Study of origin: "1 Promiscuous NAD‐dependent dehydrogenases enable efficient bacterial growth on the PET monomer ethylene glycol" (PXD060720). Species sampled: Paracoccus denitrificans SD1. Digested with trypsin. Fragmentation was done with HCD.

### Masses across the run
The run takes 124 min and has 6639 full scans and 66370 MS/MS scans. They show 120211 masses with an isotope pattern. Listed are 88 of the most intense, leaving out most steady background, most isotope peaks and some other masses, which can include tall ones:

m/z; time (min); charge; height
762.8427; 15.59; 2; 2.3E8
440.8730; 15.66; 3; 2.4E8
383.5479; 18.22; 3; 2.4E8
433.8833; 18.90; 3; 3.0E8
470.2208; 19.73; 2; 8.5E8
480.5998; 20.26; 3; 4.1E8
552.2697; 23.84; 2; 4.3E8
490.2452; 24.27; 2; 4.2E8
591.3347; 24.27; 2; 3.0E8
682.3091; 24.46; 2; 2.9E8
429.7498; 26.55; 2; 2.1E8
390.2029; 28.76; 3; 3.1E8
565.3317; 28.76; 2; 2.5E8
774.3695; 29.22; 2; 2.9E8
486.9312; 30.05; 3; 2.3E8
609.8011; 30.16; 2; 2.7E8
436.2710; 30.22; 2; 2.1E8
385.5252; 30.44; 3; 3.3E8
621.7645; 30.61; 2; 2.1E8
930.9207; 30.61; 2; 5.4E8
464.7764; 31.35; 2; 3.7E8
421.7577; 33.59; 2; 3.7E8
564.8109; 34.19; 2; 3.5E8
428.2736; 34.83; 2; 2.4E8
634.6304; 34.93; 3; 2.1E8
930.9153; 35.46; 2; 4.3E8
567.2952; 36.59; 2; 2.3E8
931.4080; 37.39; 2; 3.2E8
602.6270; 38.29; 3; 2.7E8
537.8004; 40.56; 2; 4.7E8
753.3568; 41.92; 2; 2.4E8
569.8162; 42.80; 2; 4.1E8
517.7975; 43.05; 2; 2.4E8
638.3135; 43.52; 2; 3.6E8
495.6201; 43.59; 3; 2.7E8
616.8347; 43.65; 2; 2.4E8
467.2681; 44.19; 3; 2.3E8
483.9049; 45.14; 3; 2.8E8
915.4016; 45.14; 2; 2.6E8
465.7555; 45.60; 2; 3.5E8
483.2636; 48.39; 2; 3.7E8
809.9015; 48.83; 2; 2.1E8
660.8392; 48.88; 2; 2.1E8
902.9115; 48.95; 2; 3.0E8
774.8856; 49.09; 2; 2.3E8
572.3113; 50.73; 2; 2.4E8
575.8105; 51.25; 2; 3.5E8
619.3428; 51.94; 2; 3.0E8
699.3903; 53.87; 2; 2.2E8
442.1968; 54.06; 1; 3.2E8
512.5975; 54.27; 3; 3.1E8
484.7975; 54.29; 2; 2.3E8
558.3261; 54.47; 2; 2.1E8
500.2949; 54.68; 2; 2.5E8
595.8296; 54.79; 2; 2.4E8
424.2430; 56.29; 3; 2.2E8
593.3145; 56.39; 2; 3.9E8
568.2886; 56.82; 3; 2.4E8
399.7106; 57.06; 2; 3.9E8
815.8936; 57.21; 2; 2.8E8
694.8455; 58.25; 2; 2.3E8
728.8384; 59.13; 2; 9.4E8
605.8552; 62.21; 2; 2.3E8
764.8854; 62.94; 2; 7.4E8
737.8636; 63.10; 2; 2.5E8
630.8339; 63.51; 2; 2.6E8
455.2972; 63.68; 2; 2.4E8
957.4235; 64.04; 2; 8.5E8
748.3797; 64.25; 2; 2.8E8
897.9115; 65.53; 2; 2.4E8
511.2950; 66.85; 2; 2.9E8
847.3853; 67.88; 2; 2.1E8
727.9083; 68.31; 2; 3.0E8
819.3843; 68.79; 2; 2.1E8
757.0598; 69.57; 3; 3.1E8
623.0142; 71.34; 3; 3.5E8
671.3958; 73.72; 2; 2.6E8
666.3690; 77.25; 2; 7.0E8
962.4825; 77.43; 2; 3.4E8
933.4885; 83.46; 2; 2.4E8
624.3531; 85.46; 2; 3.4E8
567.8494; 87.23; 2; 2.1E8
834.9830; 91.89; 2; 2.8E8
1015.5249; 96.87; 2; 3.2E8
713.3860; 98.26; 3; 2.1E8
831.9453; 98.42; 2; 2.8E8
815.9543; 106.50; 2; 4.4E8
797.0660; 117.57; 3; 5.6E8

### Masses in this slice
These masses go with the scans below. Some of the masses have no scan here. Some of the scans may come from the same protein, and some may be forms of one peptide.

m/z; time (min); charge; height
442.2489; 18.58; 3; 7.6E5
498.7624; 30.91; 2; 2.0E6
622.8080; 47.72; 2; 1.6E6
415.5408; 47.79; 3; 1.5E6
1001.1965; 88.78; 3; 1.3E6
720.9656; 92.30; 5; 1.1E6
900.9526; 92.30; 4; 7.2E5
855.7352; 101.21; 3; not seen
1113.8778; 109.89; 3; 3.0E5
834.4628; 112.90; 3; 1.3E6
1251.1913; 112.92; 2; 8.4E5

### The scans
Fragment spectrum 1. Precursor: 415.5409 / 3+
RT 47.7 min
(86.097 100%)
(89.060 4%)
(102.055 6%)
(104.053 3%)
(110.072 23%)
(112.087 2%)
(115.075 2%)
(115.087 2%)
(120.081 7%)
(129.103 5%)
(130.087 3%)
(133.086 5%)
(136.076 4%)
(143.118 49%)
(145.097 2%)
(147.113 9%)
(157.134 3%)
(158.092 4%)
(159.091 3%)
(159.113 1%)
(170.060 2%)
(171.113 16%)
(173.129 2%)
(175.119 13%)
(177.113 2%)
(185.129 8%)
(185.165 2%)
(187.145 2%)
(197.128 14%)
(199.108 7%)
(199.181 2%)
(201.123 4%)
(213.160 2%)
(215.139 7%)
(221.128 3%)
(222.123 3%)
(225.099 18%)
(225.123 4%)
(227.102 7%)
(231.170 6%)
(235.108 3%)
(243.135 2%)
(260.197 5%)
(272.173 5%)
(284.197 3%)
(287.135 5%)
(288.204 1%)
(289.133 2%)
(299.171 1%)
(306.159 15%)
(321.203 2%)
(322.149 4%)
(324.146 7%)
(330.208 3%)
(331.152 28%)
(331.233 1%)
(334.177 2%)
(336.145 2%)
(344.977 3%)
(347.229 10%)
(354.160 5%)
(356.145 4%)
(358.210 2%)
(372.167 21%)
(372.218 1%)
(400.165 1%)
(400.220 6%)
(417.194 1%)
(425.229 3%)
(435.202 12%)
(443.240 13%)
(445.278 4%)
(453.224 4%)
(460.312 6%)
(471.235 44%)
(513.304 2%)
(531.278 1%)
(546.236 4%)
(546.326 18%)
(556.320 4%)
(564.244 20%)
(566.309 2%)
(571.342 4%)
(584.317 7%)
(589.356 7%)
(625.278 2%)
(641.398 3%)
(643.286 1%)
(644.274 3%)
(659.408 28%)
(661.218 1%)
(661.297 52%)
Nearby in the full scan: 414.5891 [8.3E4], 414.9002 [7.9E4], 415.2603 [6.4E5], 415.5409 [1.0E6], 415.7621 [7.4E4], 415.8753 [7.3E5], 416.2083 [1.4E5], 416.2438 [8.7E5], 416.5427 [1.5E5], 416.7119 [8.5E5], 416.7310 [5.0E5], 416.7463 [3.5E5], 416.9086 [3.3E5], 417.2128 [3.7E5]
Labelled peaks: 175.119 (y1+ +R), 306.159 (y2+ +M), 435.202 (y3+ +E), 564.244 (y4+ +E), 661.297 (y5+ +P), 331.152 (y5++), 225.099 (b2+ +HS), 372.167 (b3+ +F), 471.235 (b4+ +V), 584.317 (b5+ +L), 158.092 (y1-NH3+), 289.133 (y2-NH3+), 417.194 (y3-H2O+), 546.236 (y4-H2O+), 643.286 (y5-H2O+), 644.274 (y5-NH3+), 322.149 (y5-H2O++), 354.160 (b3-H2O+), 453.224 (b4-H2O+), 566.309 (b5-H2O+), 443.240 (a4+), 556.320 (a5+), 185.165 (int VL-CO), 199.108 (int PE-CO), 213.160 (int VL), 227.102 (int PE), 235.108 (int SF), 334.177 (int SFV), 356.145 (int PEE), 86.097 (immonium L/I), 102.055 (immonium E), 104.053 (immonium M), 110.072 (immonium H), 112.087 (immonium R-NH3), 120.081 (immonium F)
Sequences that fit: {"HSFVLPEEMR": "99%"}
From: Glutathione S-transferase, N-terminal domain (Pden_2769, A1B5Q9)

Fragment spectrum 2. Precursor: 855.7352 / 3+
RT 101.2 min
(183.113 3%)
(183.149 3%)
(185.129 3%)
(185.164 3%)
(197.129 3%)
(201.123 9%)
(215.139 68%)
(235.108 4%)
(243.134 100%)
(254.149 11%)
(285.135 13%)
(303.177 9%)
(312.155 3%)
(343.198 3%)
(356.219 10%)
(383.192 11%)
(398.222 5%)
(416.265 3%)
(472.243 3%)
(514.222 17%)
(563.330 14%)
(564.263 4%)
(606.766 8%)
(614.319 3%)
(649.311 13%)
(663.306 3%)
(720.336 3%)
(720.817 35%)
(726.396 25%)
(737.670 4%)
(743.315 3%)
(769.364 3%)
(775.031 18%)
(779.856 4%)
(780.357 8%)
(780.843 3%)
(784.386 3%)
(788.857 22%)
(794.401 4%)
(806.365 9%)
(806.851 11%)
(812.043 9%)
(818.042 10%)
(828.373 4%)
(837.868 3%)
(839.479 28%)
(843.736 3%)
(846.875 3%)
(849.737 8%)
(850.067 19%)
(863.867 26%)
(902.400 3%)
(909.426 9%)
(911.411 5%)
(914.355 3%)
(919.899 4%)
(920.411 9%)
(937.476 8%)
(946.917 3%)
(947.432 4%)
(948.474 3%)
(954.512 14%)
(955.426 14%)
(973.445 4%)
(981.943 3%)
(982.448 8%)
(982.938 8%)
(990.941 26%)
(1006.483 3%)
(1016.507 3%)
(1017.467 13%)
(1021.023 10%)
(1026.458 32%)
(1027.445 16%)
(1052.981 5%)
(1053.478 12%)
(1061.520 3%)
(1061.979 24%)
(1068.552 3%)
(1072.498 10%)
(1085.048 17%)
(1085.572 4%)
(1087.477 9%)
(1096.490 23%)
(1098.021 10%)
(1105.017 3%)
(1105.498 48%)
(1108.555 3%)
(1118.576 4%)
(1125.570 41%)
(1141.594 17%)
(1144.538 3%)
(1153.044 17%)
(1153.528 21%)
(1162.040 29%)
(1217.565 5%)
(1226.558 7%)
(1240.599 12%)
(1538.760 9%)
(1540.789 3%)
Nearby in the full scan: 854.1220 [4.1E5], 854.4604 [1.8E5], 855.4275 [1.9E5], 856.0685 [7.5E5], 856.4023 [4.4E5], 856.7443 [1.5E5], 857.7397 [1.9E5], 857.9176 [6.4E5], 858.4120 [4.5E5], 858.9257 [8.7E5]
Labelled peaks: no assignments
Sequences that fit: no confident match

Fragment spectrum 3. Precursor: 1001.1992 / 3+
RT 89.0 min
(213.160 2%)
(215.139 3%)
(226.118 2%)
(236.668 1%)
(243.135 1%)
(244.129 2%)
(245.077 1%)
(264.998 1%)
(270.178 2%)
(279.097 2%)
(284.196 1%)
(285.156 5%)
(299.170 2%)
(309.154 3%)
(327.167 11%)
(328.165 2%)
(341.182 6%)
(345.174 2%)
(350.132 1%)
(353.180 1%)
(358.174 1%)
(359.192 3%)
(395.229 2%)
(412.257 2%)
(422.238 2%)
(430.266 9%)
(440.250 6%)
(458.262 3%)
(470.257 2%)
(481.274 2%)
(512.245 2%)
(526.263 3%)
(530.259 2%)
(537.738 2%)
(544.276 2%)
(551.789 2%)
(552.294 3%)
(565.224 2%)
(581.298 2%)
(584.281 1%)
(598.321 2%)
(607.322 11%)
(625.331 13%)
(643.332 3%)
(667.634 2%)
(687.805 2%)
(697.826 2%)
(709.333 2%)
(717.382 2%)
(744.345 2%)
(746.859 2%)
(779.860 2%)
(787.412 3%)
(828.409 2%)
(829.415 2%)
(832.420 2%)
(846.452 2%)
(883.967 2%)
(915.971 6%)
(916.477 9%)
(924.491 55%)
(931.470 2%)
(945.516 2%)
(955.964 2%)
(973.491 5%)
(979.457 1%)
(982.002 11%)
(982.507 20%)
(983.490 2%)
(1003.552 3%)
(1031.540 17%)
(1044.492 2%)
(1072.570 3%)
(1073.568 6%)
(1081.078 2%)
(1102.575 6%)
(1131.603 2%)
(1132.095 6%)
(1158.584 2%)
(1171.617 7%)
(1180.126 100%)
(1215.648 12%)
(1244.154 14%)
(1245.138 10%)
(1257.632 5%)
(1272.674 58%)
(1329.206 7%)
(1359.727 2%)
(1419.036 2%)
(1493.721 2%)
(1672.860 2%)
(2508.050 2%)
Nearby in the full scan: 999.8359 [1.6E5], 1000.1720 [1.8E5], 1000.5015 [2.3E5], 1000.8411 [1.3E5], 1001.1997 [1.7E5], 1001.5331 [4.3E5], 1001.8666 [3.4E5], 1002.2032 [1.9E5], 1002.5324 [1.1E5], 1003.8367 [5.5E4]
Labelled peaks: no assignments
Sequences that fit: no reliable match

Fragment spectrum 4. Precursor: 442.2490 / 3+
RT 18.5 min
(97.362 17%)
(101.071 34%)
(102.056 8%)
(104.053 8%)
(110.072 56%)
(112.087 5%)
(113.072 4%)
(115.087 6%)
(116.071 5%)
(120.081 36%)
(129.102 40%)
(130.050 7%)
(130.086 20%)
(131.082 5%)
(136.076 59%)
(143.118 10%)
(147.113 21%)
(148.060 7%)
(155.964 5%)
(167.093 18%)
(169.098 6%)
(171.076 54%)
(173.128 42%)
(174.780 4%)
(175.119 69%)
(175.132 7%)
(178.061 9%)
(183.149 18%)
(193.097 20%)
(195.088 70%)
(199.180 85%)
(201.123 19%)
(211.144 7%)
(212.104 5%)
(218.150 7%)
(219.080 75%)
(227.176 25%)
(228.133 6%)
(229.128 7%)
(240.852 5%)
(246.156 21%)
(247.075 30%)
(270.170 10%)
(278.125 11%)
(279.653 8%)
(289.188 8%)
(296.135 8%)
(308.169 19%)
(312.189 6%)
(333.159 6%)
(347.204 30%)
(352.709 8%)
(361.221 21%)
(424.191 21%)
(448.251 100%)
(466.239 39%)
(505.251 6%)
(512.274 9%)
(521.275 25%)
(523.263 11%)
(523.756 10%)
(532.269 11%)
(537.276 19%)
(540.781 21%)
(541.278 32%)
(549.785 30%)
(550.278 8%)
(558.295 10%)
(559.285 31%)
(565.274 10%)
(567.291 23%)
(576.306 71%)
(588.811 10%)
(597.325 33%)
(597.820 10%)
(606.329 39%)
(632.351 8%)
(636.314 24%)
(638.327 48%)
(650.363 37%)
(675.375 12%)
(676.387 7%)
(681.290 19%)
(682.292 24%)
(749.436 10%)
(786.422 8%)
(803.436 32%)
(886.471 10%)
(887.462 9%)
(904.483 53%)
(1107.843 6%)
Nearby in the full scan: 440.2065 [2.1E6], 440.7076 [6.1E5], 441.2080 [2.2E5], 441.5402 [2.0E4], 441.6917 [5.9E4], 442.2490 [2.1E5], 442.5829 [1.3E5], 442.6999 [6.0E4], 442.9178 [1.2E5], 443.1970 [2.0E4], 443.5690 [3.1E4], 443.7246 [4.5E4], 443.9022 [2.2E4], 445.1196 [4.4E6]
Labelled peaks: 175.119 (y1+ +R), 246.156 (y2+ +A), 347.204 (y3+ +T), 448.251 (y4+ +T), 576.306 (y5+ +Q), 675.375 (y6+ +V), 803.436 (y7+ +Q), 904.483 (y8+ +T), 521.275 (y9++ +H), 549.785 (y10++ +G), 606.329 (y11++ +L), 227.176 (b2+ +LL), 650.363 (b6+), 749.436 (b7+ +V), 229.128 (y2-NH3+), 558.295 (y5-H2O+), 559.285 (y5-NH3+), 279.653 (y5-H2O++), 886.471 (y8-H2O+), 887.462 (y8-NH3+), 512.274 (y9-H2O++), 540.781 (y10-H2O++), 541.278 (y10-NH3++), 597.325 (y11-H2O++), 597.820 (y11-NH3++), 632.351 (b6-H2O+), 199.180 (a2+), 167.093 (int GH-CO), 195.088 (int GH), 228.133 (int QV), 278.125 (int GHT-H2O), 296.135 (int GHT), 308.169 (int LGH), 424.191 (int GHTQ), 466.239 (int HTQV), 101.071 (immonium Q), 110.072 (immonium H), 112.087 (immonium R-NH3)
Sequences that fit: {"LLGHTQVQTTAR": "99%"}
From: Phage integrase family protein (Pden_3122, A1B6Q9)

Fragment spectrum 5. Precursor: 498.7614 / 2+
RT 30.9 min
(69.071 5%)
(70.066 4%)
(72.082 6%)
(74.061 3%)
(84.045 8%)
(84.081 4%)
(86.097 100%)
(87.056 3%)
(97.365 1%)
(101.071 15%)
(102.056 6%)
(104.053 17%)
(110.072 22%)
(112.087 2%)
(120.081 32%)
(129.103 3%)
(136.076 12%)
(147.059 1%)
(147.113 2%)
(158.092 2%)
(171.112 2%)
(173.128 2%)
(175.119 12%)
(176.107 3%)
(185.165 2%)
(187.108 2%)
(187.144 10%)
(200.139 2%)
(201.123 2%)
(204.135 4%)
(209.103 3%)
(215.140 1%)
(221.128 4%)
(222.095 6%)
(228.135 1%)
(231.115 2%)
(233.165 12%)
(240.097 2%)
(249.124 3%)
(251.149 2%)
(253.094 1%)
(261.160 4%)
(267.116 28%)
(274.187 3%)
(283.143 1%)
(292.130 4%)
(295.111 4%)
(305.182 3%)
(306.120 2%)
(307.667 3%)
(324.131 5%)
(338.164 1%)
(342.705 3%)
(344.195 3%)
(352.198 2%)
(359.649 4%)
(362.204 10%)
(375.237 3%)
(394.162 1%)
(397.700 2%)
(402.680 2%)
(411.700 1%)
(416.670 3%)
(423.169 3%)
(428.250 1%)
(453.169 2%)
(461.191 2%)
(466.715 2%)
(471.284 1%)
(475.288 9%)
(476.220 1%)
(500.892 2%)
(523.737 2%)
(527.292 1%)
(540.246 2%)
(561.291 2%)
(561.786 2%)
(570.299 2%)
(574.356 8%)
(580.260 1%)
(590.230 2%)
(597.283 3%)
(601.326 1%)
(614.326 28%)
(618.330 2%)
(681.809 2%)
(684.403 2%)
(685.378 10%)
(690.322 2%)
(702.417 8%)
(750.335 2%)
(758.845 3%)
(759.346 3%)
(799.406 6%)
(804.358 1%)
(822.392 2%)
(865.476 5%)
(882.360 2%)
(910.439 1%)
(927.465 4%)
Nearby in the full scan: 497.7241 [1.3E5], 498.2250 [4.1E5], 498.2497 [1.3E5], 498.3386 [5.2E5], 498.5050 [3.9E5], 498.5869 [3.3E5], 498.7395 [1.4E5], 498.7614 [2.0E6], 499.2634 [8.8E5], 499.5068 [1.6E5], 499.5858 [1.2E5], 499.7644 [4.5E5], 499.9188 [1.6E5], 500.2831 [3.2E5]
Labelled peaks: 147.113 (y1+ +K), 204.135 (y2+ +G), 305.182 (y3+ +T), 362.204 (y4+ +G), 475.288 (y5+ +I), 574.356 (y6+ +V), 702.417 (y7+ +Q), 865.476 (y8+ +Y), 295.111 (b2+ +MY), 423.169 (b3+ +Q), 129.103 (y1-H2O+), 187.108 (y2-NH3+), 344.195 (y4-H2O+), 684.403 (y7-H2O+), 342.705 (y7-H2O++), 267.116 (a2+), 171.112 (int IG), 200.139 (int QV-CO), 228.135 (int QV), 292.130 (int YQ), 72.082 (immonium V), 74.061 (immonium T), 84.045 (immonium Q-NH3), 84.081 (immonium K-NH3), 86.097 (immonium L/I), 101.071 (immonium Q), 104.053 (immonium M), 136.076 (immonium Y)
Sequences that fit: {"MYQVIGTGK": "99%"}
From: Glutathione S-transferase, N-terminal domain (Pden_2769, A1B5Q9)

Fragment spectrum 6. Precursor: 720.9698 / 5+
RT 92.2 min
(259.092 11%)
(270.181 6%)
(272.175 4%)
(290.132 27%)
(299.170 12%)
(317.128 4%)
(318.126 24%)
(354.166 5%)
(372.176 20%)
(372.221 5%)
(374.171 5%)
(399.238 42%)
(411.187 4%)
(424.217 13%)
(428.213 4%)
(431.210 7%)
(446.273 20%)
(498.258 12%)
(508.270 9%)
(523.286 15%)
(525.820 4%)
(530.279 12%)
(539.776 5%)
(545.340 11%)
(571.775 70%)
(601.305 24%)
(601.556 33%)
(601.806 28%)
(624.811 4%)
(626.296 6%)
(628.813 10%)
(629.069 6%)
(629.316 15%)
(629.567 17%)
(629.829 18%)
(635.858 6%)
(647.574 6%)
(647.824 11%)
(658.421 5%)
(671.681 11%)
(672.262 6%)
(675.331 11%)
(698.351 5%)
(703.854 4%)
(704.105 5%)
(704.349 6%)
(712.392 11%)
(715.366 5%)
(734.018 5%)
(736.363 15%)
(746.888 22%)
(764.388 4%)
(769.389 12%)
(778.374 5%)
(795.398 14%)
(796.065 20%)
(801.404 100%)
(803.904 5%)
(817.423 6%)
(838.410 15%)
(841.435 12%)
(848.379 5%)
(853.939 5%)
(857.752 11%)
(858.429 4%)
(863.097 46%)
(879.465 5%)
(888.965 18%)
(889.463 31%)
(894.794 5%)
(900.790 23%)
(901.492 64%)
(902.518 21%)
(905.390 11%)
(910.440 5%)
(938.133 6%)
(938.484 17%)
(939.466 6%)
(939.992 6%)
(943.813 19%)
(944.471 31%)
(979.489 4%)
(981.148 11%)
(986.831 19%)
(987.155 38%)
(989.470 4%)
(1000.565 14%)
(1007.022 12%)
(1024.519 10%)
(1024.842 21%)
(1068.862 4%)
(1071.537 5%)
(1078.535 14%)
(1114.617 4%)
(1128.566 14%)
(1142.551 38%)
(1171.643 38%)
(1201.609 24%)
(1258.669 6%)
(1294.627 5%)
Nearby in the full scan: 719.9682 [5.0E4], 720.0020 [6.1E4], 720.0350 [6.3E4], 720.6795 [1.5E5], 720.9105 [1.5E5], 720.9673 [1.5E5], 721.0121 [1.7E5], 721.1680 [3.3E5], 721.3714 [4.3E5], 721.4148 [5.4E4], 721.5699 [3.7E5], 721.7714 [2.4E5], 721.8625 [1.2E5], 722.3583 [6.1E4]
Labelled peaks: 372.221 (y4+), 1171.643 (y11+), 1258.669 (y12+ +S), 629.829 (y12++), 698.351 (y13++ +H), 746.888 (y14++ +P), 498.258 (y14+++), 803.904 (y15++ +N), 888.965 (y17++ +AV), 938.484 (y18++ +V), 1007.022 (y19++ +H), 671.681 (y19+++), 1201.609 (y22++ +PYE), 801.404 (y22+++), 863.097 (y24+++ +GQ), 900.790 (y25+++ +L), 943.813 (y26+++ +E), 986.831 (y27+++ +E), 1024.519 (y28+++ +L), 399.238 (b3+ +VLW), 530.279 (b4+ +M), 1071.537 (b9+), 795.398 (y15-NH3++), 939.466 (b16-H2O++), 270.181 (int VAV), 299.170 (int LGQ), 354.166 (int LEE-H2O), 372.176 (int LEE), 374.171 (int MLE), 428.213 (int ELGQ), 431.210 (int LWM), 626.296 (int PYEHV), 889.463 (y17++ 13C)
Sequences that fit: {"VLWMLEELGQPYEHVAVNPHSEGVRPFNPAGK": "99%"}
From: Glutathione S-transferase, N-terminal domain (Pden_2769, A1B5Q9)

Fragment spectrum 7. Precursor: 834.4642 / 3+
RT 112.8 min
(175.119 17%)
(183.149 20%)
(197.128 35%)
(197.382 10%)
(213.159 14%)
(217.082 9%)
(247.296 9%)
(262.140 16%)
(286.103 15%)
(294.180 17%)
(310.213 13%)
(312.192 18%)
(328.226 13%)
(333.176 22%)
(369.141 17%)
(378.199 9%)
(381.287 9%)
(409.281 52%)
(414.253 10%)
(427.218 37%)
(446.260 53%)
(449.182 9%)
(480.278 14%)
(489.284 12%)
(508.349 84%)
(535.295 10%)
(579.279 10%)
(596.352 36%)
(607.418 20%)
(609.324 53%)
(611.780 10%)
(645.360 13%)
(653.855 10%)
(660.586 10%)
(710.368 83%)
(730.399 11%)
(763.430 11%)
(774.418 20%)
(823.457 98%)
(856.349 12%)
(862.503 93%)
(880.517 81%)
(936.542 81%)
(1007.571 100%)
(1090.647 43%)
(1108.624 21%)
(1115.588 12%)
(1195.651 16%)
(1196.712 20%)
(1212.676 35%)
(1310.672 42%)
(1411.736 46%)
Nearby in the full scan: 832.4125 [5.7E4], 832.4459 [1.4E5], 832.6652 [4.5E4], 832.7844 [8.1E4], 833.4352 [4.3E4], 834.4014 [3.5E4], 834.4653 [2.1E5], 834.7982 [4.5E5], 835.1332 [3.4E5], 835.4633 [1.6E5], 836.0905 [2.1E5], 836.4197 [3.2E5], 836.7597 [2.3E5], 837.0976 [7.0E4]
Labelled peaks: 262.140 (y2+ +DK), 333.176 (y3+ +A), 446.260 (y4+ +L), 609.324 (y5+ +Y), 710.368 (y6+ +T), 823.457 (y7+ +L), 936.542 (y8+ +I), 1007.571 (y9+ +A), 1108.624 (y10+ +T), 1195.651 (y11+ +S), 1310.672 (y12+ +D), 1411.736 (y13+ +T), 197.128 (b2+ +VP), 409.281 (b4+ +VL), 508.349 (b5+ +V), 607.418 (b6+ +V), 880.517 (b9+ +DGT), 1090.647 (b11+ +PI), 862.503 (b9-H2O+), 381.287 (a4+), 213.159 (int VL), 217.082 (int TD), 294.180 (int TPI-H2O), 310.213 (int PVL), 312.192 (int TPI), 328.226 (int ILT), 378.199 (int LTY), 427.218 (int PITD)
Sequences that fit: {"VPVLVVDGTPITDSTAILTYLADK": "98%"}
From: Glutathione S-transferase, N-terminal domain (Pden_2769, A1B5Q9)

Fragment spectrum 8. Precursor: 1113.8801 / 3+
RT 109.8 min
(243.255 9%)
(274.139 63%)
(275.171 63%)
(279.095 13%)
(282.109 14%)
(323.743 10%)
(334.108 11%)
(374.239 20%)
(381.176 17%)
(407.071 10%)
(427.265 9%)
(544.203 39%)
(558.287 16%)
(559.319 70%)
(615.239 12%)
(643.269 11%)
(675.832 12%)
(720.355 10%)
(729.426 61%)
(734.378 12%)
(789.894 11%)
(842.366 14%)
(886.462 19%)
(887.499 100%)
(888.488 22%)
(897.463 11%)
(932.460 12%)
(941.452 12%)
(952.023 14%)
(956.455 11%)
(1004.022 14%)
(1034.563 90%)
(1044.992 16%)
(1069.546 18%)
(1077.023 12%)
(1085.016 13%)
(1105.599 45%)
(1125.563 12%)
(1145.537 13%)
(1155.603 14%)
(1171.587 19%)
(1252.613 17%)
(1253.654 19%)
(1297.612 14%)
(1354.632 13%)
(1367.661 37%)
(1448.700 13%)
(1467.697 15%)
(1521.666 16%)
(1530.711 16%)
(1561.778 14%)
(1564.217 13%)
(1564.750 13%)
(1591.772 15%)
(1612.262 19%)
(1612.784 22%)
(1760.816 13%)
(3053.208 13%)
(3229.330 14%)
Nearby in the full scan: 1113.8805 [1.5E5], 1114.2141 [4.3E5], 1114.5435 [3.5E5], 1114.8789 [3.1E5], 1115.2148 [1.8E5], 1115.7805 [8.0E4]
Labelled peaks: no assignments
Sequences that fit: none found

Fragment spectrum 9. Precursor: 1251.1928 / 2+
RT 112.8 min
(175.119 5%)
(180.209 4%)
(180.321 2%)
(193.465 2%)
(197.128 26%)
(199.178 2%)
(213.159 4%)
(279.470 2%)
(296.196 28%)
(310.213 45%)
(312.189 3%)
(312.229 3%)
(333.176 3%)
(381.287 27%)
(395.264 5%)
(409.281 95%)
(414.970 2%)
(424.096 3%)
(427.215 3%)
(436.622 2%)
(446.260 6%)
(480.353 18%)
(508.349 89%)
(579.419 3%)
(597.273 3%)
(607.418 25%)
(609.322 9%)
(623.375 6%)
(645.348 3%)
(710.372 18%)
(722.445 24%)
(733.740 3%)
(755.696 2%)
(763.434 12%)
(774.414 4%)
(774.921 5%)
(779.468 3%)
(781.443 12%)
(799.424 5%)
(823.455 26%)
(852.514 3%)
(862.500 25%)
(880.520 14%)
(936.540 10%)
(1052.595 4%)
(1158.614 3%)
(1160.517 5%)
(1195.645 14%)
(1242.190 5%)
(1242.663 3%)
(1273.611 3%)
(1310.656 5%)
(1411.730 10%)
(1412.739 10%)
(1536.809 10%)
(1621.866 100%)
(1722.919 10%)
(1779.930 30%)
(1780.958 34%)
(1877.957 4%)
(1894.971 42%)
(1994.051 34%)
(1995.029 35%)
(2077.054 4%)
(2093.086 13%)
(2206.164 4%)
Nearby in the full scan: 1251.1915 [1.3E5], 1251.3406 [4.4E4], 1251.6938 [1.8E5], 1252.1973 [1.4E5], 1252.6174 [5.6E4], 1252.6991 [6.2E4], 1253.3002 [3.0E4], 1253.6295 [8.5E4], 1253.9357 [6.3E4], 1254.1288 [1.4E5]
Same neutral mass as scan 7, in a different charge state and at about the same time. The peaks in common include scan 7's y3+, y4+, y5+, y6+, y7+, y8+, y11+ and y13+.
Labelled peaks: 333.176 (y3+ +ADK), 446.260 (y4+ +L), 609.322 (y5+ +Y), 710.372 (y6+ +T), 823.455 (y7+ +L), 936.540 (y8+ +I), 1195.645 (y11+ +STA), 1411.730 (y13+ +TD), 1621.866 (y15+ +PI), 1722.919 (y16+ +T), 1779.930 (y17+ +G), 1894.971 (y18+ +D), 1994.051 (y19+ +V), 2093.086 (y20+ +V), 2206.164 (y21+ +L), 197.128 (b2+ +VP), 296.196 (b3+ +V), 409.281 (b4+ +L), 508.349 (b5+ +V), 607.418 (b6+ +V), 722.445 (b7+ +D), 779.468 (b8+ +G), 880.520 (b9+ +T), 1877.957 (y18-NH3+), 862.500 (b9-H2O+), 381.287 (a4+), 480.353 (a5+), 579.419 (a6+), 852.514 (a9+), 1242.190 (p-H2O++), 1242.663 (p-NH3++), 213.159 (int VL), 310.213 (int PVL), 312.189 (int TPI), 312.229 (int VLV), 427.215 (int PITD), 623.375 (int PVLVVD), 1412.739 (y13+ 13C)
Sequences that fit: {"VPVLVVDGTPITDSTAILTYLADK": "99%"}
From: Glutathione S-transferase, N-terminal domain (Pden_2769, A1B5Q9)

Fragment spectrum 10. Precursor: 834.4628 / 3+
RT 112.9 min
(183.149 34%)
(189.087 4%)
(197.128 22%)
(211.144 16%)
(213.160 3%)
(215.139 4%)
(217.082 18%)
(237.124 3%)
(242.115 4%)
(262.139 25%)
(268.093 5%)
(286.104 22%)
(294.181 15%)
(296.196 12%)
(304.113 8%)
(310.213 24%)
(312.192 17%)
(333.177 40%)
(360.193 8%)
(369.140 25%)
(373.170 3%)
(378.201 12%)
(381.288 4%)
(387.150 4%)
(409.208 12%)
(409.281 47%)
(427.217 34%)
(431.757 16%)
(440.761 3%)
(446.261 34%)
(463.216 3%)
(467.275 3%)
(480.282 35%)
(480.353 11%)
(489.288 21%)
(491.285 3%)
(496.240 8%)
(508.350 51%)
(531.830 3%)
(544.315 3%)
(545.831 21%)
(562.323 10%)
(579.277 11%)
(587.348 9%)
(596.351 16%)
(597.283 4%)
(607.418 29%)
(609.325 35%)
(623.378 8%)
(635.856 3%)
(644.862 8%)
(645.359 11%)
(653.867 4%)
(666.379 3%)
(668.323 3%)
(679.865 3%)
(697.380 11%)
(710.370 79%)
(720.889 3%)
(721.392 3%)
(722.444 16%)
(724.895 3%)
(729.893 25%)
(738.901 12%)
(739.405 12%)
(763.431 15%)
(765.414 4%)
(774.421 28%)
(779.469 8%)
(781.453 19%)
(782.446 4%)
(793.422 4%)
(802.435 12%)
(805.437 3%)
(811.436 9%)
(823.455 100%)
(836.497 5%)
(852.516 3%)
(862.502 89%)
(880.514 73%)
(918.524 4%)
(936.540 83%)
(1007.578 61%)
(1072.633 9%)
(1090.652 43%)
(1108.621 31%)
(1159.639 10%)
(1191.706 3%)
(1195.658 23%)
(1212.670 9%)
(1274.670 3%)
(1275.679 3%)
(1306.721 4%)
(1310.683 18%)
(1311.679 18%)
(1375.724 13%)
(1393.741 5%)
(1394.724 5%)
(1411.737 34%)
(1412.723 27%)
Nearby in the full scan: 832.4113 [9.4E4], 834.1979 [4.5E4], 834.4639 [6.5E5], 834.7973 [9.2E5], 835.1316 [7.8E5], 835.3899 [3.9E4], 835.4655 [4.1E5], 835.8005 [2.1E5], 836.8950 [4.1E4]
Same precursor as scan 7 and at about the same time. Recurring here: scan 7's y6+, y7+, y8+, y9+, y10+, y11+, y12+ and y13+.
Labelled peaks: 262.139 (y2+ +DK), 333.177 (y3+ +A), 446.261 (y4+ +L), 609.325 (y5+ +Y), 710.370 (y6+ +T), 823.455 (y7+ +L), 936.540 (y8+ +I), 1007.578 (y9+ +A), 1108.621 (y10+ +T), 1195.658 (y11+ +S), 1310.683 (y12+ +D), 1411.737 (y13+ +T), 811.436 (y15++ +PI), 197.128 (b2+ +VP), 296.196 (b3+ +V), 409.281 (b4+ +L), 508.350 (b5+ +V), 607.418 (b6+ +V), 722.444 (b7+ +D), 779.469 (b8+ +G), 880.514 (b9+ +T), 1090.652 (b11+ +PI), 1191.706 (b12+ +T), 1306.721 (b13+ +D), 805.437 (y7-H2O+), 918.524 (y8-H2O+), 802.435 (y15-H2O++), 862.502 (b9-H2O+), 1072.633 (b11-H2O+), 381.288 (a4+), 480.353 (a5+), 852.516 (a9+), 183.149 (int PI-CO), 189.087 (int ST), 211.144 (int PI), 213.160 (int VL), 215.139 (int IT), 217.082 (int TD), 286.104 (int TDS-H2O), 294.181 (int TPI-H2O), 304.113 (int TDS), 310.213 (int PVL), 312.192 (int TPI), 360.193 (int LTY-H2O), 373.170 (int VDGT), 378.201 (int LTY), 427.217 (int PITD), 463.216 (int YLAD), 491.285 (int ILTY), 623.378 (int PVLVVD), 1311.679 (y12+ 13C)
Sequences that fit: {"VPVLVVDGTPITDSTAILTYLADK": "85%", "PVVLVVDGTPITDSTAILTYLADK": "15%"}
Two adjacent residues could be the other way round.
From: Glutathione S-transferase, N-terminal domain (Pden_2769, A1B5Q9)

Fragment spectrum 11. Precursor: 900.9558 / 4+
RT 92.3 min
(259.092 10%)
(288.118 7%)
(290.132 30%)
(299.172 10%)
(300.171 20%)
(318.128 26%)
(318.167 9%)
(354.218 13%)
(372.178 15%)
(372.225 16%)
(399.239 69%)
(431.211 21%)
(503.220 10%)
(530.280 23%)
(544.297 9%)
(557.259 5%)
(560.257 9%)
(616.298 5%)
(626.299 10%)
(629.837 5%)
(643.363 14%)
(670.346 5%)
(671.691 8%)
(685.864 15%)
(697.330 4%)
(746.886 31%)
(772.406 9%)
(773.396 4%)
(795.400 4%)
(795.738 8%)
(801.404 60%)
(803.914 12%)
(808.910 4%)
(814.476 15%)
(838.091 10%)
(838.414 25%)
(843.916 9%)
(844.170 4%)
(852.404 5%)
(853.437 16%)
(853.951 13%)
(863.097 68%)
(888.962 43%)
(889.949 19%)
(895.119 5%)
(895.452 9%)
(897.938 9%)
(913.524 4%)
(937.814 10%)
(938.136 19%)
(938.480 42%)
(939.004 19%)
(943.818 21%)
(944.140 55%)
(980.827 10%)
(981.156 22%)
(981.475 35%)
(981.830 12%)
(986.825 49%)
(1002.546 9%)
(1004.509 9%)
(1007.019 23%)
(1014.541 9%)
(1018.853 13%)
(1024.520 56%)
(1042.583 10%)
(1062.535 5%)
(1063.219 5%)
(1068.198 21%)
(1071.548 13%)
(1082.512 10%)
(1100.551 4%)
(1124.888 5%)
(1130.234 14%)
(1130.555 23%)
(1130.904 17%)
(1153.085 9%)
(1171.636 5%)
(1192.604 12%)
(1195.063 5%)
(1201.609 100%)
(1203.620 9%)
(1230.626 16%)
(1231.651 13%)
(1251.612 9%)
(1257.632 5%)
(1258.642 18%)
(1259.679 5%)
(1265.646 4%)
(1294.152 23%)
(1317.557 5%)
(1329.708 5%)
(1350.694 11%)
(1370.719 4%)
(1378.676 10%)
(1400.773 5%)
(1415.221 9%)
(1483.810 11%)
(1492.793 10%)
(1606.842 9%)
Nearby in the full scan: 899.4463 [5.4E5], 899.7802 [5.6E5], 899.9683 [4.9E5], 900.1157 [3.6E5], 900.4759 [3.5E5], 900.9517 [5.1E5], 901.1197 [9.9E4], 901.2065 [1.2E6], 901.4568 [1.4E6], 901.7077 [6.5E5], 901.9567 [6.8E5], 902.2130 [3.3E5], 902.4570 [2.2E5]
Same neutral mass as scan 6, at another charge and at about the same time. Shared peaks include scan 6's y19++, y19+++, y22++, y22+++, y24+++, y26+++, y27+++ and y28+++.
Labelled peaks: 372.225 (y4+), 1042.583 (y10+), 1171.636 (y11+ +E), 1258.642 (y12+ +S), 629.837 (y12++), 1492.793 (y14+ +PH), 746.886 (y14++), 803.914 (y15++ +N), 853.437 (y16++ +V), 888.962 (y17++ +A), 938.480 (y18++ +V), 1007.019 (y19++ +H), 671.691 (y19+++), 1153.085 (y21++ +YE), 1201.609 (y22++ +P), 801.404 (y22+++), 1265.646 (y23++ +Q), 1294.152 (y24++ +G), 863.097 (y24+++), 1350.694 (y25++ +L), 1415.221 (y26++ +E), 943.818 (y26+++), 986.825 (y27+++ +E), 1024.520 (y28+++ +L), 1068.198 (y29+++ +M), 1130.234 (y30+++ +W), 399.239 (b3+ +VLW), 530.280 (b4+ +M), 643.363 (b5+ +L), 772.406 (b6+ +E), 1014.541 (b8+ +EL), 1071.548 (b9+ +G), 616.298 (y6-NH3+), 1378.676 (y13-NH3+), 795.400 (y15-NH3++), 1062.535 (y20-H2O++), 1192.604 (y22-H2O++), 259.092 (int EE), 290.132 (int WM-CO), 299.172 (int LGQ), 300.171 (int LW), 318.128 (int WM), 372.178 (int LEE), 431.211 (int LWM), 503.220 (int MLEE), 544.297 (int LWML), 560.257 (int WMLE), 626.299 (int PYEHV), 697.330 (int PYEHVA)
Sequences that fit: {"VLWMLEELGQPYEHVAVNPHSEGVRPFNPAGK": "99%"}
From: Glutathione S-transferase, N-terminal domain (Pden_2769, A1B5Q9)

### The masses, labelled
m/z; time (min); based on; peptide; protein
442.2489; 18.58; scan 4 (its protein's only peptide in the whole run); LLGHTQVQTTAR; Phage integrase family protein (A1B6Q9) (rests on one peptide)
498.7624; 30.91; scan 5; MYQVIGTGK; Glutathione S-transferase, N-terminal domain (A1B5Q9)
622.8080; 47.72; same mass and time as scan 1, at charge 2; HSFVLPEEMR; Glutathione S-transferase, N-terminal domain (A1B5Q9)
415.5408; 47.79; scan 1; HSFVLPEEMR; Glutathione S-transferase, N-terminal domain (A1B5Q9)
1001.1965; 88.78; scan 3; not assigned; -
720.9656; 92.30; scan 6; VLWMLEELGQPYEHVAVNPHSEGVRPFNPAGK; Glutathione S-transferase, N-terminal domain (A1B5Q9)
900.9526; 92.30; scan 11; VLWMLEELGQPYEHVAVNPHSEGVRPFNPAGK; Glutathione S-transferase, N-terminal domain (A1B5Q9)
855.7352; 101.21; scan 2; not assigned; -
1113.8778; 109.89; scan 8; not assigned; -
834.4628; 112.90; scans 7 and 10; VPVLVVDGTPITDSTAILTYLADK; Glutathione S-transferase, N-terminal domain (A1B5Q9)
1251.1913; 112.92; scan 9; VPVLVVDGTPITDSTAILTYLADK; Glutathione S-transferase, N-terminal domain (A1B5Q9)

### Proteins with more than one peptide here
- Scans 1, 5, 6, 7, 9, 10 and 11: 4 peptides of Glutathione S-transferase, N-terminal domain (Pden_2769, A1B5Q9). These scans cover residues 1-9, 15-70 and 107-116 of its 195 residues.